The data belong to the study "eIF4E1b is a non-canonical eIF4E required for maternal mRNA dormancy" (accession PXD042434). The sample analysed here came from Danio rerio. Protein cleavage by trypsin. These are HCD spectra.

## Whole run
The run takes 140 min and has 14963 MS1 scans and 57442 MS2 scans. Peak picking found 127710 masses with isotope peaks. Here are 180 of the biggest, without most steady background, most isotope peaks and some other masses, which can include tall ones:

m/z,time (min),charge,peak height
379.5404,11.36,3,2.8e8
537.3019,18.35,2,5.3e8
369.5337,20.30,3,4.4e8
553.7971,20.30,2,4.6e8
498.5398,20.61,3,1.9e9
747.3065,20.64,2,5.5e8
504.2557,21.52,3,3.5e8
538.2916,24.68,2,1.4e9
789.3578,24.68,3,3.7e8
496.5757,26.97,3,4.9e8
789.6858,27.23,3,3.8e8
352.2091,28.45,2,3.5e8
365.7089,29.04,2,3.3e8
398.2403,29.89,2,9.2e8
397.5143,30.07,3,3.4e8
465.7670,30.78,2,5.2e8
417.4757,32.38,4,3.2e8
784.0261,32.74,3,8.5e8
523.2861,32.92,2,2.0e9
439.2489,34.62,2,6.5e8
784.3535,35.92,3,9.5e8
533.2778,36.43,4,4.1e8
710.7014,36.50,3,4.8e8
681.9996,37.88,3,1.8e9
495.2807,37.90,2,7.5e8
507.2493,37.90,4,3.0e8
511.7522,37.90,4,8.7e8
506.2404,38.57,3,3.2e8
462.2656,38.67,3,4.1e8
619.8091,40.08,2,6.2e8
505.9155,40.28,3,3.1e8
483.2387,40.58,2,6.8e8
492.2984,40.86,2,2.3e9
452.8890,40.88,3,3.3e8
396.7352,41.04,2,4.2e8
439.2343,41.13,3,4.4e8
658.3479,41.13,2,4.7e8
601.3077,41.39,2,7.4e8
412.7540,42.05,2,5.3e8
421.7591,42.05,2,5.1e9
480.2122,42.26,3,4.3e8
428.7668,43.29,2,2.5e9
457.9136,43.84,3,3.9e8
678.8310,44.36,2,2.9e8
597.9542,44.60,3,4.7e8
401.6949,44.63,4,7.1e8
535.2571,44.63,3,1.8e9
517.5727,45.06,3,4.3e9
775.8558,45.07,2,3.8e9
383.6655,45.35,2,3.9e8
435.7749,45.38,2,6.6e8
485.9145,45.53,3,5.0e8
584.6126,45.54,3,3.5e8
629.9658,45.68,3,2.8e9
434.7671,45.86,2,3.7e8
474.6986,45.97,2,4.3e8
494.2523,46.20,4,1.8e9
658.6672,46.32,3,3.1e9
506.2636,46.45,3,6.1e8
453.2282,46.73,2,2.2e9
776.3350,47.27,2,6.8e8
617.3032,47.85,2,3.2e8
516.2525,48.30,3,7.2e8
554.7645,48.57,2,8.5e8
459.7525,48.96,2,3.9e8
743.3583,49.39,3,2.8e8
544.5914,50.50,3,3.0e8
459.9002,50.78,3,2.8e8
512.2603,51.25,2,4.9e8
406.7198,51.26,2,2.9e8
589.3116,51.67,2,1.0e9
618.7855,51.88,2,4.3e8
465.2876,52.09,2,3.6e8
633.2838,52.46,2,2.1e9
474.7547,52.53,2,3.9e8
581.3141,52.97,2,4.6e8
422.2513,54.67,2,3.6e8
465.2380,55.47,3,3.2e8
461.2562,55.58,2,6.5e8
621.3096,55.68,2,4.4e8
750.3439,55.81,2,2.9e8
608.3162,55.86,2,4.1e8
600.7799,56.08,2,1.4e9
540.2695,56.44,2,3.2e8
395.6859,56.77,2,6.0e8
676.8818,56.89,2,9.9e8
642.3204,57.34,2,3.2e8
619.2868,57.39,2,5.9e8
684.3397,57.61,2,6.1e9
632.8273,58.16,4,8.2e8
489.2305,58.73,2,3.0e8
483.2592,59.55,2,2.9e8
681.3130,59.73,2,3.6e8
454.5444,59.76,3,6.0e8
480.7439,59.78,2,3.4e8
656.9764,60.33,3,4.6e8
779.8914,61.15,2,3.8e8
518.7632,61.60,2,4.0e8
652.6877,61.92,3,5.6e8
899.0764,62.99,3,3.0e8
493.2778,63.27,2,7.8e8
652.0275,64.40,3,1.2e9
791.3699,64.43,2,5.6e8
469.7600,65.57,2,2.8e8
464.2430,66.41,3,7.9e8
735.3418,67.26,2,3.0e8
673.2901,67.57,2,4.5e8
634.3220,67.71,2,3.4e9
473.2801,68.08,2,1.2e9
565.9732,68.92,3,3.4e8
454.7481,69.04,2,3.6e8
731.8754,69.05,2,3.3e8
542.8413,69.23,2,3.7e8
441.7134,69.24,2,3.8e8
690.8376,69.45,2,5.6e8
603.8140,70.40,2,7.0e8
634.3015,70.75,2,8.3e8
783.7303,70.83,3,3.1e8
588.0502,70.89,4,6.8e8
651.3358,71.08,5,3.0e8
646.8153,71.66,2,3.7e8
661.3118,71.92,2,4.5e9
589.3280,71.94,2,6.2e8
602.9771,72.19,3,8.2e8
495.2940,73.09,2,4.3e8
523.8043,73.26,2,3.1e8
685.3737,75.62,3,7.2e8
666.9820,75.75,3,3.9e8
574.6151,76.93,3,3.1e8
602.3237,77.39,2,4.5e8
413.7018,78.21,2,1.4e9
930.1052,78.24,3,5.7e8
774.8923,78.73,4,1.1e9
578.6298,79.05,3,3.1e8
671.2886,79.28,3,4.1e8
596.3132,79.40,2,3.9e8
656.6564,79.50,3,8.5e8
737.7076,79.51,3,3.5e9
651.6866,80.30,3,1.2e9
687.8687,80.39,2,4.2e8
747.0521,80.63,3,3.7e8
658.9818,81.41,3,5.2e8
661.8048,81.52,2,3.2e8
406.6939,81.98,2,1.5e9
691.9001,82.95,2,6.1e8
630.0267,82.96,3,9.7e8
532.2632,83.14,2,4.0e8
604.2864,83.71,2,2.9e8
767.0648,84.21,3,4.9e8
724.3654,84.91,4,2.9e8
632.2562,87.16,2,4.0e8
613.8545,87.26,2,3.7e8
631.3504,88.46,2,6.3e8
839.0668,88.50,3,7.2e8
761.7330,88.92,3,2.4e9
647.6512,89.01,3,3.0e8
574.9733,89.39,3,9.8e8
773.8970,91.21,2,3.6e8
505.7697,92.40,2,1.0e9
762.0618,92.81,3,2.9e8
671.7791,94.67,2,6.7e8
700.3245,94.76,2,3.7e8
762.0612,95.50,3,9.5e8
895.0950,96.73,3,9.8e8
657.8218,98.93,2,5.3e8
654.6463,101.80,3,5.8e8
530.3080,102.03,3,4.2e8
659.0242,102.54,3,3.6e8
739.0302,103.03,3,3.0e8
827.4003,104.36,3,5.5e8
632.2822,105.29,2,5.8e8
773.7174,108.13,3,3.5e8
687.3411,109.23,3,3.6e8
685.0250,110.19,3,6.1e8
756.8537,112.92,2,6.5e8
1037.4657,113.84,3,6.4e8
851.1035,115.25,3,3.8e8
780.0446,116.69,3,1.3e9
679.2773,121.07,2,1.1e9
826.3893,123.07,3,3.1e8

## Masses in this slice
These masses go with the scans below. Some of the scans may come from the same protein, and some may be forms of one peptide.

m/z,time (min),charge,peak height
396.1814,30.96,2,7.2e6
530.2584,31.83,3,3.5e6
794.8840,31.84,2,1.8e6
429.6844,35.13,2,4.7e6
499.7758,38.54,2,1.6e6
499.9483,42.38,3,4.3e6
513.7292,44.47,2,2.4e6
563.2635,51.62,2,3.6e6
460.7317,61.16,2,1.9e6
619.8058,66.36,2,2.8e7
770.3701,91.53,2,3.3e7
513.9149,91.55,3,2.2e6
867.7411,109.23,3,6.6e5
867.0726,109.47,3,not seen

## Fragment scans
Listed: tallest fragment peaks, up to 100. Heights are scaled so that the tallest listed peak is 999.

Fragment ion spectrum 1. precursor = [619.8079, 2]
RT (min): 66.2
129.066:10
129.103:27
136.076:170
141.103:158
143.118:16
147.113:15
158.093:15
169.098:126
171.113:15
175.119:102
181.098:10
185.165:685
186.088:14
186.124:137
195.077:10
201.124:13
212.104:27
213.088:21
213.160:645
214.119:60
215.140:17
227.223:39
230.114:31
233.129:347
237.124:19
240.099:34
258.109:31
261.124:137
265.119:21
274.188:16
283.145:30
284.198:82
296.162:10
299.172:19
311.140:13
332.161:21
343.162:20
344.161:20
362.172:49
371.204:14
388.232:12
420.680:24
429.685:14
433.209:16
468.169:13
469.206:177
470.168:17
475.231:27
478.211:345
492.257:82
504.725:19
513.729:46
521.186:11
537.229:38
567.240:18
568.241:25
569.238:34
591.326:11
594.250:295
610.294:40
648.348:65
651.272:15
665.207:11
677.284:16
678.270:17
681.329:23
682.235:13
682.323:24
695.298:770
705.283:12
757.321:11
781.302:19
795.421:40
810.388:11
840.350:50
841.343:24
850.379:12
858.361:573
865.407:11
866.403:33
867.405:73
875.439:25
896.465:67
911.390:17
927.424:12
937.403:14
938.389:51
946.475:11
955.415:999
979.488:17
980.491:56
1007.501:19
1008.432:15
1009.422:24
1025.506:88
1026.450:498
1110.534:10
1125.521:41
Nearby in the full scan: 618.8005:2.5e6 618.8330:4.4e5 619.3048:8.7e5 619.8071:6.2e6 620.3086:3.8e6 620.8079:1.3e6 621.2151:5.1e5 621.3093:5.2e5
Ion assignments: {"y1": 175.119, "y2": 274.188, "y3": 388.232, "y4": 537.229, "y5": 594.250, "y6": 695.298, "y7": 858.361, "y7++": 429.685, "y8": 955.415, "y8++": 478.211, "y9": 1026.450, "y9++": 513.729, "y10": 1125.521, "b2": 213.160, "b3": 284.198, "y1-NH3": 158.093, "y3-NH3": 371.204, "y6-H2O": 677.284, "y6-NH3": 678.270, "y7-H2O": 840.350, "y7-NH3": 841.343, "y7-H2O++": 420.680, "y8-H2O": 937.403, "y8-NH3": 938.389, "y8-H2O++": 469.206, "y9-NH3": 1009.422, "y9-H2O++": 504.725, "a2": 185.165, "internal AP-CO": 141.103, "internal VA-CO": 143.118, "internal AP": 169.098, "internal VA": 171.113, "internal NV-CO": 186.124, "internal NV": 214.119, "internal PY-CO": 233.129, "internal YT-CO": 237.124, "internal PY": 261.124, "internal YT": 265.119, "internal APY": 332.161, "internal PYT-H2O": 344.161, "internal PYT": 362.172, "internal APYT": 433.209, "internal PYTGC[+45.9877]N": 682.235, "immonium Y": 136.076}
Matches: {"LVAPYTGC[+45.9877]NVR": 0.90}

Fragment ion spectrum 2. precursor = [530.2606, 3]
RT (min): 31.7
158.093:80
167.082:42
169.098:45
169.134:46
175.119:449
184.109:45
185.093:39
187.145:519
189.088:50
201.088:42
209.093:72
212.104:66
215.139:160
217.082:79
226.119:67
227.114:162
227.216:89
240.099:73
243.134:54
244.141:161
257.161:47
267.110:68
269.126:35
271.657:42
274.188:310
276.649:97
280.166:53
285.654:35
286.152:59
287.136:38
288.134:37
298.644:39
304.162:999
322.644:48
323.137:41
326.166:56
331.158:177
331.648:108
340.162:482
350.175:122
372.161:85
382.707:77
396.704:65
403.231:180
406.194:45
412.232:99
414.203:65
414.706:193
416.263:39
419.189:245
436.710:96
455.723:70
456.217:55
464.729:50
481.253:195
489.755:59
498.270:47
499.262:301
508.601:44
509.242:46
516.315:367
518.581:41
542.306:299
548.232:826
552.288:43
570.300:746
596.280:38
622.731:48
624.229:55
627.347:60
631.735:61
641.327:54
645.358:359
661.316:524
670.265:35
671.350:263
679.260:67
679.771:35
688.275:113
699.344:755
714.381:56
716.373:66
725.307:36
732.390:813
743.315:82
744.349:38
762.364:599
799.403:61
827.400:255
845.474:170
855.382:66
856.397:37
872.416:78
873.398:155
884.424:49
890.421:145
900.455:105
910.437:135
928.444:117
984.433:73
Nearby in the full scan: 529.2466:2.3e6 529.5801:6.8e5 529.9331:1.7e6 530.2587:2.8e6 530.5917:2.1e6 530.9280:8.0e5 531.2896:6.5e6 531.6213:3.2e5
Ion assignments: {"y1": 175.119, "y2": 304.162, "y3": 419.189, "y4": 548.232, "y5": 661.316, "y5++": 331.158, "y6": 762.364, "y7": 890.421, "b2": 244.141, "b4": 412.232, "b5": 499.262, "b6": 570.300, "b6++": 285.654, "b7": 699.344, "b7++": 350.175, "b8": 827.400, "b8++": 414.203, "b9": 928.444, "b9++": 464.729, "y1-NH3": 158.093, "y2-H2O": 286.152, "y2-NH3": 287.136, "y6-H2O": 744.349, "y7-H2O": 872.416, "y7-NH3": 873.398, "y7-H2O++": 436.710, "b2-NH3": 227.114, "b5-H2O": 481.253, "b6-H2O": 552.288, "b6-H2O++": 276.649, "b9-H2O": 910.437, "b9-H2O++": 455.723, "b9-NH3++": 456.217, "a6": 542.306, "a7": 671.350, "a8": 799.403, "a9": 900.455, "internal PA": 169.098, "internal TI-CO": 187.145, "internal AE": 201.088, "internal TI": 215.139, "internal IE": 243.134}
Matches: {"SRPASAEQTIEDER": 0.99}

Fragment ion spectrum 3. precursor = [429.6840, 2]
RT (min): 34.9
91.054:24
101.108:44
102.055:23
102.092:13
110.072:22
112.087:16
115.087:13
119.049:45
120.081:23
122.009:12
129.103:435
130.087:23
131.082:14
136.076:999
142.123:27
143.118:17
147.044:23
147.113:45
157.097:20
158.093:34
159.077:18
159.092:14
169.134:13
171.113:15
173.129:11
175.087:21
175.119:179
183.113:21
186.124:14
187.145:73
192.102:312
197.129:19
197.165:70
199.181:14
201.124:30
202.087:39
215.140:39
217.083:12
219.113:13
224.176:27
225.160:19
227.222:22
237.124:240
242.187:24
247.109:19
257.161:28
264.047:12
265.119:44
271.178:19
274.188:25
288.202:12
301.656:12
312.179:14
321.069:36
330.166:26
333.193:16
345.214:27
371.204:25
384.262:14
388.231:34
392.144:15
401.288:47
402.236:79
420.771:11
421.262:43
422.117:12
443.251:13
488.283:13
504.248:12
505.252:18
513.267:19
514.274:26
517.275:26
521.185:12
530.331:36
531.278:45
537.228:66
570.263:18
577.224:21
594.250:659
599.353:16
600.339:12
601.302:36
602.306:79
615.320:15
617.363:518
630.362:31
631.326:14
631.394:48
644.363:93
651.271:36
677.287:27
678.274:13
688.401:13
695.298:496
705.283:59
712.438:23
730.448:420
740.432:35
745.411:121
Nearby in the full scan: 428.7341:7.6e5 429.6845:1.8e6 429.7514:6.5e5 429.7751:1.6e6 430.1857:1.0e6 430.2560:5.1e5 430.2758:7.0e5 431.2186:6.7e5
Compared with scan 1, this peptide measures about 380.25 Da lighter. Shared peaks include that scan's y1, y2, y3, y4, y5 and y6.
Ion assignments: {"y1": 175.119, "y2": 274.188, "y3": 388.231, "y4": 537.228, "y5": 594.250, "y6": 695.298, "b2": 265.119, "y1-NH3": 158.093, "y2-NH3": 257.161, "y3-NH3": 371.204, "y5-NH3": 577.224, "y6-H2O": 677.287, "y6-NH3": 678.274, "b2-H2O": 247.109, "a2": 237.124, "internal TG-CO": 131.082, "internal TG": 159.077, "internal C[+45.9877]N": 264.047, "internal GC[+45.9877]N": 321.069, "internal TGC[+45.9877]N": 422.117, "immonium R-NH3": 112.087, "immonium Y": 136.076}
Matches: {"YTGC[+45.9877]NVR": 0.90}

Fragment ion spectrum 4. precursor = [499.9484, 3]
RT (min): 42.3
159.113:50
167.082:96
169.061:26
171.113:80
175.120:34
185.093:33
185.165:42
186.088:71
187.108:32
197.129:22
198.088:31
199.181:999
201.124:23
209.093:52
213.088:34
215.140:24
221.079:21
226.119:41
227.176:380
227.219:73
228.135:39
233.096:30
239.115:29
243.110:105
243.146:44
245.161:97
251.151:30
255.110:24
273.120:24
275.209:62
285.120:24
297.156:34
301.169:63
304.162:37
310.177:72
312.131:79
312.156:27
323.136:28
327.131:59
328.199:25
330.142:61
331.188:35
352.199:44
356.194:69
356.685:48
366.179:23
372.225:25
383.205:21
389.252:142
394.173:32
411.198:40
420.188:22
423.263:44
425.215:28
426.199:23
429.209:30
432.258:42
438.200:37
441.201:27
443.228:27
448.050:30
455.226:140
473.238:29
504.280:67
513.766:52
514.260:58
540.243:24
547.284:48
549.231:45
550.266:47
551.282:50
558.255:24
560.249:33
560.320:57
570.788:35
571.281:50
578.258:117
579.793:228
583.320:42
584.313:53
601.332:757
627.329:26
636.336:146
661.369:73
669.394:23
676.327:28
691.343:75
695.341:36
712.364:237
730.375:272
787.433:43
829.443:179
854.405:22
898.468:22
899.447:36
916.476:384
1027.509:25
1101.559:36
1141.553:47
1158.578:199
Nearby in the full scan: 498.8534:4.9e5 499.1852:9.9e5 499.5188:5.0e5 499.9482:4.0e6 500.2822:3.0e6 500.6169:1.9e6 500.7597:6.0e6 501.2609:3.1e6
Ion assignments: {"y2": 275.209, "y3": 389.252, "y4": 504.280, "y5": 601.332, "y5++": 301.169, "y6": 730.375, "y7": 829.443, "y8": 916.476, "y10": 1101.559, "y10++": 551.282, "y11": 1158.578, "y11++": 579.793, "y12++": 636.336, "b2": 227.176, "b7": 669.394, "y3-NH3": 372.225, "y5-H2O": 583.320, "y6-H2O": 712.364, "y6-H2O++": 356.685, "y8-H2O": 898.468, "y8-NH3": 899.447, "y9-NH3": 1027.509, "y9-H2O++": 513.766, "y9-NH3++": 514.260, "y11-NH3": 1141.553, "y11-H2O++": 570.788, "y11-NH3++": 571.281, "y12-H2O++": 627.329, "a2": 199.181, "internal SV-CO": 159.113, "internal IG": 171.113, "internal PD-CO": 185.093, "internal GQ": 186.088, "internal SV": 187.108, "internal PD": 213.088, "internal IGG": 228.135, "internal GGQ": 243.110, "internal NK": 243.146, "internal GQS-H2O": 255.110, "internal GQS": 273.120, "internal PDN": 327.131, "internal GGQS": 330.142, "internal IGGQ": 356.194, "internal VEPD": 441.201, "internal PDNK": 455.226}
Matches: {"LLIGGQSVEPDNKK": 0.99}

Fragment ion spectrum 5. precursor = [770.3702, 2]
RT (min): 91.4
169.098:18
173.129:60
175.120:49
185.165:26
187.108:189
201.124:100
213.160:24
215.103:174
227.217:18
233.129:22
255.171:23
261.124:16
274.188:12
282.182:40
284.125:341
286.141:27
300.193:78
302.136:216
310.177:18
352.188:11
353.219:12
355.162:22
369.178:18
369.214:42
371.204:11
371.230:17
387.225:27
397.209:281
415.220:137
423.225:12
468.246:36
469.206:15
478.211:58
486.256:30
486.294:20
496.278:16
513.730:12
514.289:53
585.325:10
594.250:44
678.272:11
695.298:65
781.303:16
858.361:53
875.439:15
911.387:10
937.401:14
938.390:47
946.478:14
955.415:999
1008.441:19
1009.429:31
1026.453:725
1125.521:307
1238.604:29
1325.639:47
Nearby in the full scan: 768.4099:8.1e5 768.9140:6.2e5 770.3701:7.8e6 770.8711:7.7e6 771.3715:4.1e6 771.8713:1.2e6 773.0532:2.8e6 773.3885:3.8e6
Compared with scan 1, this peptide measures about 301.12 Da heavier. The peaks in common include scan 1's y5, y6, y7, y8, y8++, y9, y9++ and y10. Moved by the same mass: that scan's b2 to 514.289 (b5 here), b3 to 585.325 (b6 here).
Ion assignments: {"y1": 175.120, "y2": 274.188, "y5": 594.250, "y6": 695.298, "y7": 858.361, "y8": 955.415, "y8++": 478.211, "y9": 1026.453, "y9++": 513.730, "y10": 1125.521, "y11": 1238.604, "y12": 1325.639, "b2": 215.103, "b3": 302.136, "b4": 415.220, "b5": 514.289, "b6": 585.325, "y3-NH3": 371.204, "y6-NH3": 678.272, "y8-H2O": 937.401, "y8-NH3": 938.390, "y8-H2O++": 469.206, "y9-H2O": 1008.441, "y9-NH3": 1009.429, "b3-H2O": 284.125, "b4-H2O": 397.209, "b5-H2O": 496.278, "a2": 187.108, "a4": 387.225, "a5": 486.294, "internal AP": 169.098, "internal SL-CO": 173.129, "internal LV-CO": 185.165, "internal SL": 201.124, "internal LV": 213.160, "internal PY-CO": 233.129, "internal PY": 261.124, "internal VSL-H2O": 282.182, "internal VSL": 300.193, "internal SLVA": 371.230}
Matches: {"DVSLVAPYTGC[+45.9877]NVR": 0.90}

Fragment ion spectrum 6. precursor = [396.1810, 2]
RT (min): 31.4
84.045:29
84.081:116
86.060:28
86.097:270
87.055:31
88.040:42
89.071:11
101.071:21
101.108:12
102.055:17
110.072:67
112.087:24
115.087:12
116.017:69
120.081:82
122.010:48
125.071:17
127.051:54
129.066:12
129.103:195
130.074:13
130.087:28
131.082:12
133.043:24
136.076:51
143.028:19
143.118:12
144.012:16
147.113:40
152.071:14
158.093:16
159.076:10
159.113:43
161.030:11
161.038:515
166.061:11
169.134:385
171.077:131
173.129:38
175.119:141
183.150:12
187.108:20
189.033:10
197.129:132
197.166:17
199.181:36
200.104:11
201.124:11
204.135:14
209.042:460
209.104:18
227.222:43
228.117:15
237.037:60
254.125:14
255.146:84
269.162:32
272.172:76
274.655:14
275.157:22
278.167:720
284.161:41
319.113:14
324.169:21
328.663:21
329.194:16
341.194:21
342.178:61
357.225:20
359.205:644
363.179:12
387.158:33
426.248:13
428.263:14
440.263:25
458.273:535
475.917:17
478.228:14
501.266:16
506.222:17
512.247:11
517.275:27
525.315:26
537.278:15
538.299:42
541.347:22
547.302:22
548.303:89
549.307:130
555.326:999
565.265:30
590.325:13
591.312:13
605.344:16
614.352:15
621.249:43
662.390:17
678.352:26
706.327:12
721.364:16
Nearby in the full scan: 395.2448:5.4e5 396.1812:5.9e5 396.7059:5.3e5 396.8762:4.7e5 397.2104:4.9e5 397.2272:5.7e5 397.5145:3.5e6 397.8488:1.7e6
Ion assignments: {"y1": 175.119, "y2": 272.172, "y3": 359.205, "y4": 458.273, "y5": 555.326, "y5++": 278.167, "b2": 237.037, "y1-NH3": 158.093, "y2-NH3": 255.146, "y3-H2O": 341.194, "y3-NH3": 342.178, "y4-H2O": 440.263, "y5-NH3": 538.299, "y5-H2O++": 269.162, "a2": 209.042, "internal VS-CO": 159.113, "internal PV-CO": 169.134, "internal VS": 187.108, "internal PV": 197.129, "internal PVS": 284.161, "immonium R-NH3": 112.087}
Matches: {"SC[+45.9877]PVSPR": 0.90}

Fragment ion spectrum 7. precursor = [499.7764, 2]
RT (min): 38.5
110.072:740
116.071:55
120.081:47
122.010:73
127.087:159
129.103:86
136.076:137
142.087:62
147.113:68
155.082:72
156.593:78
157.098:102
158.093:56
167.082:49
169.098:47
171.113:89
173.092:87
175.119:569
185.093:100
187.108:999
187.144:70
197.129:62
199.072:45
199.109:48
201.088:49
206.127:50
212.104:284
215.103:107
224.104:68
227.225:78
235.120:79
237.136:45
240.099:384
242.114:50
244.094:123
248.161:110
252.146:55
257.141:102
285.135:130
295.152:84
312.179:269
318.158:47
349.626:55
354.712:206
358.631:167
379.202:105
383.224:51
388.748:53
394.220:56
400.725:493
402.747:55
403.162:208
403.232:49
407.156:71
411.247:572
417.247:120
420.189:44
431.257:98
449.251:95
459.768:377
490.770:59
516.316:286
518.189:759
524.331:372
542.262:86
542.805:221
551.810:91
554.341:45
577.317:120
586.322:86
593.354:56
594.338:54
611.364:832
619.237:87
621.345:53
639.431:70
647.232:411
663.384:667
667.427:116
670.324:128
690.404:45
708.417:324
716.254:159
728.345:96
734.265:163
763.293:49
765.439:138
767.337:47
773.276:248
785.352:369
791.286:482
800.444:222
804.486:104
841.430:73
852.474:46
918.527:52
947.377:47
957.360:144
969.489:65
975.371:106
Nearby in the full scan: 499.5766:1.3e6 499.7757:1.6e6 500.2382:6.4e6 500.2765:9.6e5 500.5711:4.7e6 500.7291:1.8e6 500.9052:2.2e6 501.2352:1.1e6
Ion assignments: {"y1": 175.119, "y3": 403.232, "y4": 516.316, "y5": 663.384, "y6": 800.444, "y6++": 400.725, "y7++": 449.251, "b2": 199.109, "y1-NH3": 158.093, "b3-H2O": 318.158, "a2": 171.113, "precursor-H2O++": 490.770, "internal PHFLV": 594.338, "immonium H": 110.072, "immonium F": 120.081}
Matches: {"TPHFLVER": 0.95}

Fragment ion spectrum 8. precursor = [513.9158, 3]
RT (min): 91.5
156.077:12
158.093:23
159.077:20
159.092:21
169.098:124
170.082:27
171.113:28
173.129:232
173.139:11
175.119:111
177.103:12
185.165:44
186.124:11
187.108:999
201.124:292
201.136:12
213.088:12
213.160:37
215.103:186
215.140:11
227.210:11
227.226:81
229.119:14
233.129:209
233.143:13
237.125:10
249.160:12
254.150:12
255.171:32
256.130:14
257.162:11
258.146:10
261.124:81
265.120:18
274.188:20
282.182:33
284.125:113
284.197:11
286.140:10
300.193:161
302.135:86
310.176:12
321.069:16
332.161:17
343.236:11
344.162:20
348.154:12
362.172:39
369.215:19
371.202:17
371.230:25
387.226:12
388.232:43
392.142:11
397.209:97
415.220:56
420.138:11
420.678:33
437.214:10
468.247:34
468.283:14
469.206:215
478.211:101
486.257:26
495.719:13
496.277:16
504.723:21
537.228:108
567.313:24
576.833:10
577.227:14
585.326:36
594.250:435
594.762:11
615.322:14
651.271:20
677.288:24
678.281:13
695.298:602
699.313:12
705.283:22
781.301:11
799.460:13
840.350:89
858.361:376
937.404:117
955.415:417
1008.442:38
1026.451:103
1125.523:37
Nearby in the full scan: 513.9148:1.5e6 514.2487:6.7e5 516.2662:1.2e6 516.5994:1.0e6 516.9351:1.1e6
Same neutral mass as scan 5, at another charge and at about the same time. Recurring here: that scan's y2, y5, y6, y7, y8, y8++, y9 and y10.
Ion assignments: {"y1": 175.119, "y2": 274.188, "y3": 388.232, "y4": 537.228, "y5": 594.250, "y6": 695.298, "y6++": 348.154, "y7": 858.361, "y8": 955.415, "y8++": 478.211, "y9": 1026.451, "y10": 1125.523, "b2": 215.103, "b3": 302.135, "b4": 415.220, "b6": 585.326, "y1-NH3": 158.093, "y2-NH3": 257.162, "y3-NH3": 371.202, "y5-NH3": 577.227, "y6-H2O": 677.288, "y7-H2O": 840.350, "y7-H2O++": 420.678, "y8-H2O": 937.404, "y8-H2O++": 469.206, "y9-H2O": 1008.442, "y9-H2O++": 504.723, "b3-H2O": 284.125, "b4-H2O": 397.209, "b5-H2O": 496.277, "b6-H2O": 567.313, "a2": 187.108, "a4": 387.226, "internal TG": 159.077, "internal AP": 169.098, "internal VA": 171.113, "internal SL-CO": 173.129, "internal LV-CO": 185.165, "internal SL": 201.124, "internal LV": 213.160, "internal PY-CO": 233.129, "internal YT-CO": 237.125, "internal PY": 261.124, "internal YT": 265.120, "internal VSL-H2O": 282.182, "internal LVA": 284.197, "internal VSL": 300.193, "internal GC[+45.9877]N": 321.069, "internal APY": 332.161, "internal PYT-H2O": 344.162, "internal PYT": 362.172, "internal SLVA": 371.230, "internal GC[+45.9877]NV": 420.138}
Matches: {"DVSLVAPYTGC[+45.9877]NVR": 0.90}

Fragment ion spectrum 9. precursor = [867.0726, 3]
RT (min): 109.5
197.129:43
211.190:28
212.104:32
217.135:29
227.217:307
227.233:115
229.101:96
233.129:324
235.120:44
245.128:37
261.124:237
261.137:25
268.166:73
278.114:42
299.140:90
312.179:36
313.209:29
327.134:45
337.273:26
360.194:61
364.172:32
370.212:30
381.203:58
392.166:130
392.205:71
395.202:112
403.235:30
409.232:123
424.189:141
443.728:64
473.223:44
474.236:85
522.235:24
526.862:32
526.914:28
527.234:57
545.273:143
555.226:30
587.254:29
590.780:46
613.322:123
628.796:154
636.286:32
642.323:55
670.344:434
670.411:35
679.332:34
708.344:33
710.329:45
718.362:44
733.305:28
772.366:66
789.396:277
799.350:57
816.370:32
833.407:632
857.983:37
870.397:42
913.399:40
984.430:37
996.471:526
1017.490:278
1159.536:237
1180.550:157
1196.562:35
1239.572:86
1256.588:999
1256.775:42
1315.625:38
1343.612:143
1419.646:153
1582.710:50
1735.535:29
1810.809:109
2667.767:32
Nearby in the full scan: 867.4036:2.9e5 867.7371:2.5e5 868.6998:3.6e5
Ion assignments: {"y2": 312.179, "y3": 409.232, "y5": 613.322, "y6": 670.344, "y7": 833.407, "y8": 996.471, "y9": 1159.536, "y10": 1256.588, "y10++": 628.796, "y11": 1419.646, "y11++": 710.329, "y12": 1582.710, "y14": 1810.809, "b3": 268.166, "b5": 545.273, "b6": 642.323, "b7": 789.396, "b9": 1017.490, "b10": 1180.550, "b11": 1343.612, "y3-NH3": 392.205, "y10-NH3": 1239.572, "b7-NH3": 772.366, "a11": 1315.625, "internal PV": 197.129, "internal NP": 212.104, "internal PF-CO": 217.135, "internal PM": 229.101, "internal YP-CO": 233.129, "internal PH": 235.120, "internal PF": 245.128, "internal YP": 261.124, "internal YN": 278.114, "internal YY-CO": 299.140, "internal YY": 327.134, "internal PVY": 360.194, "internal PMY": 392.166, "internal YYP": 424.189, "internal PFPM": 473.223, "internal PVYN": 474.236, "internal YNPF": 522.235, "internal PMYY": 555.226, "internal YYPY": 587.254, "internal PFPMY": 636.286, "internal PVYNPF": 718.362, "internal PFPMYY": 799.350}
Matches: {"APVYNPFPMYYPYYYGGFPHR": 0.90, "PAVYNPFPMYYPYYYGGFPHR": 0.05}
The peaks leave doubt about the order of one residue pair.

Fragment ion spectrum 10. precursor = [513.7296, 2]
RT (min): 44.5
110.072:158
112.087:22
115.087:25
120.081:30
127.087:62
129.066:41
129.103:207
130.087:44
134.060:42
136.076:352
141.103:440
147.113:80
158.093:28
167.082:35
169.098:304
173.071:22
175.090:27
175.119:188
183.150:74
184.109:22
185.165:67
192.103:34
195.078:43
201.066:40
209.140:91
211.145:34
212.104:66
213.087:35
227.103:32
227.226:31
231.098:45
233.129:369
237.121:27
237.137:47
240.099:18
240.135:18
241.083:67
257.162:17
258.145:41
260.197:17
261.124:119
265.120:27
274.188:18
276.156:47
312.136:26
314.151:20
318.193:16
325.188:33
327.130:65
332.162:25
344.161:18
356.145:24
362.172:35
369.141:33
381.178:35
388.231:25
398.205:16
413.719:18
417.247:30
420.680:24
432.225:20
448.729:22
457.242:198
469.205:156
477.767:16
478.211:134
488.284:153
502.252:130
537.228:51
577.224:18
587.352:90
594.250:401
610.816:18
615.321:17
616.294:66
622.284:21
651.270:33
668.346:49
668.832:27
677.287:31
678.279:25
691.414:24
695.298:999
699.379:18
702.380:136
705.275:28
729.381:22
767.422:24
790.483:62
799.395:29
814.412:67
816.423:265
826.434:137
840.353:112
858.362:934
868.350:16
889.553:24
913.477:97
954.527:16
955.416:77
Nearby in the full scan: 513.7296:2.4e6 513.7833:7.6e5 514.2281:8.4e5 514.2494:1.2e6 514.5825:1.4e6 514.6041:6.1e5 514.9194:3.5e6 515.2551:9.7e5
Relative to scan 3, the neutral mass is about 168.09 Da heavier. Recurring here: scan 3's y1, y2, y3, y4, y5 and y6.
Ion assignments: {"y1": 175.119, "y2": 274.188, "y3": 388.231, "y4": 537.228, "y5": 594.250, "y6": 695.298, "y7": 858.362, "y8": 955.416, "y8++": 478.211, "b2": 169.098, "b3": 332.162, "y1-NH3": 158.093, "y2-NH3": 257.162, "y5-NH3": 577.224, "y6-H2O": 677.287, "y7-H2O": 840.353, "y7-H2O++": 420.680, "y8-H2O++": 469.205, "b3-H2O": 314.151, "a2": 141.103, "internal PY-CO": 233.129, "internal PY": 261.124, "internal YT": 265.120, "internal PYT-H2O": 344.161, "internal PYT": 362.172, "immonium R-NH3": 112.087, "immonium Y": 136.076}
Matches: {"APYTGC[+45.9877]NVR": 0.90}

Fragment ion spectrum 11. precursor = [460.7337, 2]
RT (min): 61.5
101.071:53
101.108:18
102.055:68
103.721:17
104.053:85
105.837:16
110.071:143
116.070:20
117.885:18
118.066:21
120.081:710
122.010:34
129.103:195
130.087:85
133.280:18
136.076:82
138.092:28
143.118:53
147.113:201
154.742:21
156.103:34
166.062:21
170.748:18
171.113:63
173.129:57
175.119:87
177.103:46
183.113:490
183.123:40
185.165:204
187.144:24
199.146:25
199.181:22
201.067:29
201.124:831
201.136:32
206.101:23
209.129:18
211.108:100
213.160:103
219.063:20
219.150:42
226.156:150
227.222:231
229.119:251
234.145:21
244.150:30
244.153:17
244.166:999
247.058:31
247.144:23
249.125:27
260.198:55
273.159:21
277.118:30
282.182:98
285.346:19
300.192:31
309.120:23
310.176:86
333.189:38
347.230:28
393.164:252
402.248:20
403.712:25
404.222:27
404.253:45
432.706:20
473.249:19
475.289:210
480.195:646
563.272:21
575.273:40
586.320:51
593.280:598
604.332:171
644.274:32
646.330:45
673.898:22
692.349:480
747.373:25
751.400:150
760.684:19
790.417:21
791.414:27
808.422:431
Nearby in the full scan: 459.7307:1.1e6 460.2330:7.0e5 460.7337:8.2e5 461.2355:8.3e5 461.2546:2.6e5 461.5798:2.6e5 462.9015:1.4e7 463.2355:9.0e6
Ion assignments: {"y1": 147.113, "y2": 244.166, "y3": 393.164, "y4": 480.195, "y5": 593.280, "y6": 692.349, "y7": 791.414, "b2": 229.119, "y1-H2O": 129.103, "y1-NH3": 130.087, "y2-H2O": 226.156, "y5-H2O": 575.273, "b2-H2O": 211.108, "b3-H2O": 310.176, "a1": 102.055, "a2": 201.124, "a3": 300.192, "internal VL-CO": 185.165, "internal VV": 199.146, "internal VL": 213.160, "internal C[+45.9877]P-CO": 219.063, "internal C[+45.9877]P": 247.058, "immonium K": 101.108}
Matches: {"EVVLSC[+45.9877]PK": 0.90}
Probable second peptide in the scan: LGFEAGSIK (2+), giving b2 171.113, y2 260.198, y3 347.230, y4 404.253, y5 475.289, y6 604.332, y7 751.400, y8 808.422

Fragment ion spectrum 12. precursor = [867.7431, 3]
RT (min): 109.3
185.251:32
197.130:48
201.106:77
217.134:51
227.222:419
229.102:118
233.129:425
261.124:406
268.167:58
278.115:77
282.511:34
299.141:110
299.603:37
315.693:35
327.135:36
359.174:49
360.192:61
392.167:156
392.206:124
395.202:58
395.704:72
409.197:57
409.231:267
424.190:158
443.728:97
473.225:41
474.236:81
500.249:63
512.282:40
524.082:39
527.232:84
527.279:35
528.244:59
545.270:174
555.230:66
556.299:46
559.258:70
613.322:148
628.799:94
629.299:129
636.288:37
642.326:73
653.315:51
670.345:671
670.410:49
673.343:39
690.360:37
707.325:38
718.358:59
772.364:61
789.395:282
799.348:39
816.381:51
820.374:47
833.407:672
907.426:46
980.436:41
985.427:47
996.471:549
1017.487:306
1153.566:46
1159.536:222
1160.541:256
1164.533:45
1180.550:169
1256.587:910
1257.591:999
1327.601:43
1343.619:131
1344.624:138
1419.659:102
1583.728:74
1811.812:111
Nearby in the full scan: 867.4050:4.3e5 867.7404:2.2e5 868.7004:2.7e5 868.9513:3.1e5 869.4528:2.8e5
Ion assignments: {"y3": 409.231, "y4": 556.299, "y5": 613.322, "y6": 670.345, "y7": 833.407, "y8": 996.471, "y9": 1159.536, "y10": 1256.587, "y10++": 628.799, "y11": 1419.659, "b3": 268.167, "b5": 545.270, "b6": 642.326, "b7": 789.395, "b9": 1017.487, "b10": 1180.550, "b11": 1343.619, "y3-NH3": 392.206, "y6-NH3": 653.315, "y7-NH3": 816.381, "b5-NH3": 528.244, "b7-NH3": 772.364, "internal PV": 197.130, "internal PM-CO": 201.106, "internal PM": 229.102, "internal YP-CO": 233.129, "internal YP": 261.124, "internal YN": 278.115, "internal YY-CO": 299.141, "internal YY": 327.135, "internal NPF": 359.174, "internal PVY": 360.192, "internal PMY": 392.167, "internal YYP": 424.190, "internal PFPM": 473.225, "internal PVYN": 474.236, "internal PMYY": 555.230, "internal PFPMY": 636.288, "internal PVYNPF": 718.358, "internal PFPMYY": 799.348, "y10++ 13C": 629.299, "y9 13C": 1160.541, "y10 13C": 1257.591, "b11 13C": 1344.624}
Matches: {"APVYNPFPMYYPYYYGGFPHR picked at isotope +2": 0.98}

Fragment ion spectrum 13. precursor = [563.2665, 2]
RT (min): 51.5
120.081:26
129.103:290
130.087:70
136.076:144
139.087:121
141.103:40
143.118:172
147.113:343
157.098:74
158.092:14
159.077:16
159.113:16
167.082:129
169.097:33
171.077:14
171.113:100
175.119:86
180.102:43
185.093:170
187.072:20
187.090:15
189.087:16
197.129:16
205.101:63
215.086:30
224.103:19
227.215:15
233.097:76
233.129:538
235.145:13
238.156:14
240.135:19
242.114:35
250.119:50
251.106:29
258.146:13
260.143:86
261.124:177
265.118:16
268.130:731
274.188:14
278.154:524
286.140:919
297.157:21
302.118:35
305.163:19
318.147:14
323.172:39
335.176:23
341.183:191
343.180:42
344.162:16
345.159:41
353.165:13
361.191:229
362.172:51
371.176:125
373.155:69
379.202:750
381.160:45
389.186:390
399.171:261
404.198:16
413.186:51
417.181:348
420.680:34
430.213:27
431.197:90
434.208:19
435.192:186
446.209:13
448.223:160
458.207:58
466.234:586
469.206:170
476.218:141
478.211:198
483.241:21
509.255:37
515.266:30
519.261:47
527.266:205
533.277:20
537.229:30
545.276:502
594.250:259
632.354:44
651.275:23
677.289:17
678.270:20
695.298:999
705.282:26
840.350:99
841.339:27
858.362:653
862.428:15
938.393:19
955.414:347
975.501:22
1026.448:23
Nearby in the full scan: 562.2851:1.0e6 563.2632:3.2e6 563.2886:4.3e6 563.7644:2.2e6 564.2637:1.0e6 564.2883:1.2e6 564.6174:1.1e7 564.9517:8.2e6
Compared with scan 10, this peptide measures about 99.07 Da heavier. Recurring here: that scan's y1, y2, y4, y5, y6, y7, y8 and y8++.
Ion assignments: {"y1": 175.119, "y2": 274.188, "y4": 537.229, "y5": 594.250, "y6": 695.298, "y7": 858.362, "y8": 955.414, "y8++": 478.211, "y9": 1026.448, "b2": 171.113, "y1-NH3": 158.092, "y6-H2O": 677.289, "y6-NH3": 678.270, "y7-H2O": 840.350, "y7-NH3": 841.339, "y7-H2O++": 420.680, "y8-NH3": 938.393, "y8-H2O++": 469.206, "a2": 143.118, "internal PYT-H2O": 344.162, "internal PYT": 362.172, "immonium Y": 136.076}
Matches: {"VAPYTGC[+45.9877]NVR": 0.90}

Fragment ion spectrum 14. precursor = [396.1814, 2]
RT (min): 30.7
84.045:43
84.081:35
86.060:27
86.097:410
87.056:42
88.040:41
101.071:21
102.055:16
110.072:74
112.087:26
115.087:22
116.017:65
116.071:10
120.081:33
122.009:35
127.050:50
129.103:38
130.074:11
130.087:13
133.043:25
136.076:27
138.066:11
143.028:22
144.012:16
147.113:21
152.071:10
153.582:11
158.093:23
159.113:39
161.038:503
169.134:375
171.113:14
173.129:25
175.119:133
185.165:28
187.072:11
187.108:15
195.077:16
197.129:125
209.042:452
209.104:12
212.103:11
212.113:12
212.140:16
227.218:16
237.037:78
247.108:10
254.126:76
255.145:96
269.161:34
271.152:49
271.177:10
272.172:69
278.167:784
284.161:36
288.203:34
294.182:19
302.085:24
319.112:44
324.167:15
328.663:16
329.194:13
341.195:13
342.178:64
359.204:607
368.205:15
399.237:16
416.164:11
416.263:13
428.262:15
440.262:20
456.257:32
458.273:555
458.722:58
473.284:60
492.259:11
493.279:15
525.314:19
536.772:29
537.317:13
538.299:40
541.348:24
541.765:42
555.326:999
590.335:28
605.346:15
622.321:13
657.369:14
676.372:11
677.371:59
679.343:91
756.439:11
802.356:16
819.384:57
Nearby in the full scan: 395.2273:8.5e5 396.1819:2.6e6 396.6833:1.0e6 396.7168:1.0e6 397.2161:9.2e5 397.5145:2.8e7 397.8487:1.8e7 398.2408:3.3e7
The same precursor as scan 6. Recurring here: scan 6's b2, y1, y2, y3, y4, y5 and y5++.
Ion assignments: {"y1": 175.119, "y2": 272.172, "y3": 359.204, "y4": 458.273, "y5": 555.326, "y5++": 278.167, "b2": 237.037, "y1-NH3": 158.093, "y2-NH3": 255.145, "y3-H2O": 341.195, "y3-NH3": 342.178, "y4-H2O": 440.262, "y5-H2O": 537.317, "y5-NH3": 538.299, "y5-H2O++": 269.161, "a2": 209.042, "internal VS-CO": 159.113, "internal PV-CO": 169.134, "internal VS": 187.108, "internal PV": 197.129, "internal PVS": 284.161, "immonium R-NH3": 112.087}
Matches: {"SC[+45.9877]PVSPR": 0.90}

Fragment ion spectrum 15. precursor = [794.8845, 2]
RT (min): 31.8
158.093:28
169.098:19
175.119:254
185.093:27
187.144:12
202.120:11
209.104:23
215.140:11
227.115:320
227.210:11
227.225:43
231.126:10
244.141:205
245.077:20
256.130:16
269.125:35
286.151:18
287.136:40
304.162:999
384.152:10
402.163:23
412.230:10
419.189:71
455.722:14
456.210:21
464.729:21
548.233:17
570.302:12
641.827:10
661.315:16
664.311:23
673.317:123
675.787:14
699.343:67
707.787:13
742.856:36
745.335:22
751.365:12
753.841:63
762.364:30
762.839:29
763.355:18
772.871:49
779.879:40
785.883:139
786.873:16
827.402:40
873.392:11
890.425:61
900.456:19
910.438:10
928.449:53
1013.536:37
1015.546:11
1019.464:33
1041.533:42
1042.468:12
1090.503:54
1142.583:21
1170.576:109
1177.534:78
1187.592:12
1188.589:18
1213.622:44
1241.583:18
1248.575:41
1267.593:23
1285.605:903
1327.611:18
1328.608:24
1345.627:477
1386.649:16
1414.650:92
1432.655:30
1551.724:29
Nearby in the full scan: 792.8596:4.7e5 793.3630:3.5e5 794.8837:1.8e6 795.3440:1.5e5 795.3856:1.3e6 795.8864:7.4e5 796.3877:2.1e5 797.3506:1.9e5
Same neutral mass as scan 2, in a different charge state and at about the same time. The peaks in common include that scan's b9++, y1, y2, y3, y4, y5, y6 and y7.
Ion assignments: {"y1": 175.119, "y2": 304.162, "y3": 419.189, "y4": 548.233, "y5": 661.315, "y6": 762.364, "y7": 890.425, "y8": 1019.464, "y9": 1090.503, "y10": 1177.534, "y11": 1248.575, "y12": 1345.627, "y12++": 673.317, "y13++": 751.365, "b2": 244.141, "b4": 412.230, "b6": 570.302, "b7": 699.343, "b8": 827.402, "b9": 928.449, "b9++": 464.729, "b10": 1041.533, "b11": 1170.576, "b12": 1285.605, "b13": 1414.650, "y1-NH3": 158.093, "y2-H2O": 286.151, "y2-NH3": 287.136, "y3-NH3": 402.163, "y6-NH3": 745.335, "y7-NH3": 873.392, "y12-H2O": 1327.611, "y12-NH3": 1328.608, "y12-H2O++": 664.311, "y13-NH3++": 742.856, "b2-NH3": 227.115, "b9-H2O": 910.438, "b9-H2O++": 455.722, "b12-H2O": 1267.593, "a9": 900.456, "a10": 1013.536, "a11": 1142.583, "a13": 1386.649, "precursor-H2O++": 785.883, "internal PA": 169.098, "internal TI-CO": 187.144, "internal TI": 215.140, "internal ED": 245.077, "internal PAS": 256.130, "internal PASAE": 456.210}
Matches: {"SRPASAEQTIEDER": 0.99}

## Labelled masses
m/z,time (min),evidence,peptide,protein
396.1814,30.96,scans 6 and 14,SC[+45.9877]PVSPR,Zona pellucida sperm-binding protein 1/4 Ig-like domain-containing protein (A0A8M9PAR4)
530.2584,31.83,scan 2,SRPASAEQTIEDER,Zona pellucida sperm-binding protein 1/4 Ig-like domain-containing protein (A0A8M9PAR4)
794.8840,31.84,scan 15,SRPASAEQTIEDER,Zona pellucida sperm-binding protein 1/4 Ig-like domain-containing protein (A0A8M9PAR4)
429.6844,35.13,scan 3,YTGC[+45.9877]NVR,Zona pellucida sperm-binding protein 1/4 Ig-like domain-containing protein (A0A8M9PAR4)
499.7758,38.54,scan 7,TPHFLVER,Zona pellucida sperm-binding protein 1/4 Ig-like domain-containing protein (A0A8M9PAR4)
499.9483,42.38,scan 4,LLIGGQSVEPDNKK,Zona pellucida sperm-binding protein 1/4 Ig-like domain-containing protein (A0A8M9PAR4)
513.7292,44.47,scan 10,APYTGC[+45.9877]NVR,Zona pellucida sperm-binding protein 1/4 Ig-like domain-containing protein (A0A8M9PAR4)
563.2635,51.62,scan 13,VAPYTGC[+45.9877]NVR,Zona pellucida sperm-binding protein 1/4 Ig-like domain-containing protein (A0A8M9PAR4)
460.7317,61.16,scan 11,EVVLSC[+45.9877]PK,Zona pellucida sperm-binding protein 1/4 Ig-like domain-containing protein (A0A8M9PAR4)
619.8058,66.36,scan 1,LVAPYTGC[+45.9877]NVR,Zona pellucida sperm-binding protein 1/4 Ig-like domain-containing protein (A0A8M9PAR4)
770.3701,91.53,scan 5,DVSLVAPYTGC[+45.9877]NVR,Zona pellucida sperm-binding protein 1/4 Ig-like domain-containing protein (A0A8M9PAR4)
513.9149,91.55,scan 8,DVSLVAPYTGC[+45.9877]NVR,Zona pellucida sperm-binding protein 1/4 Ig-like domain-containing protein (A0A8M9PAR4)
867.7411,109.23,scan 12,APVYNPFPMYYPYYYGGFPHR picked at isotope +2,a variant or close relative of Zona pellucida sperm-binding protein 1/4 Ig-like domain-containing protein (A0A8M9PAR4)
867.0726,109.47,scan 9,APVYNPFPMYYPYYYGGFPHR,a variant or close relative of Zona pellucida sperm-binding protein 1/4 Ig-like domain-containing protein (A0A8M9PAR4)

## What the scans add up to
- Scans 1, 2, 3, 4, 5, 6, 7, 8, 9, 10, 11, 12, 13, 14 and 15: 11 peptides of Zona pellucida sperm-binding protein 1/4 Ig-like domain-containing protein (LOC100334195, A0A8M9PAR4) or of its close relatives.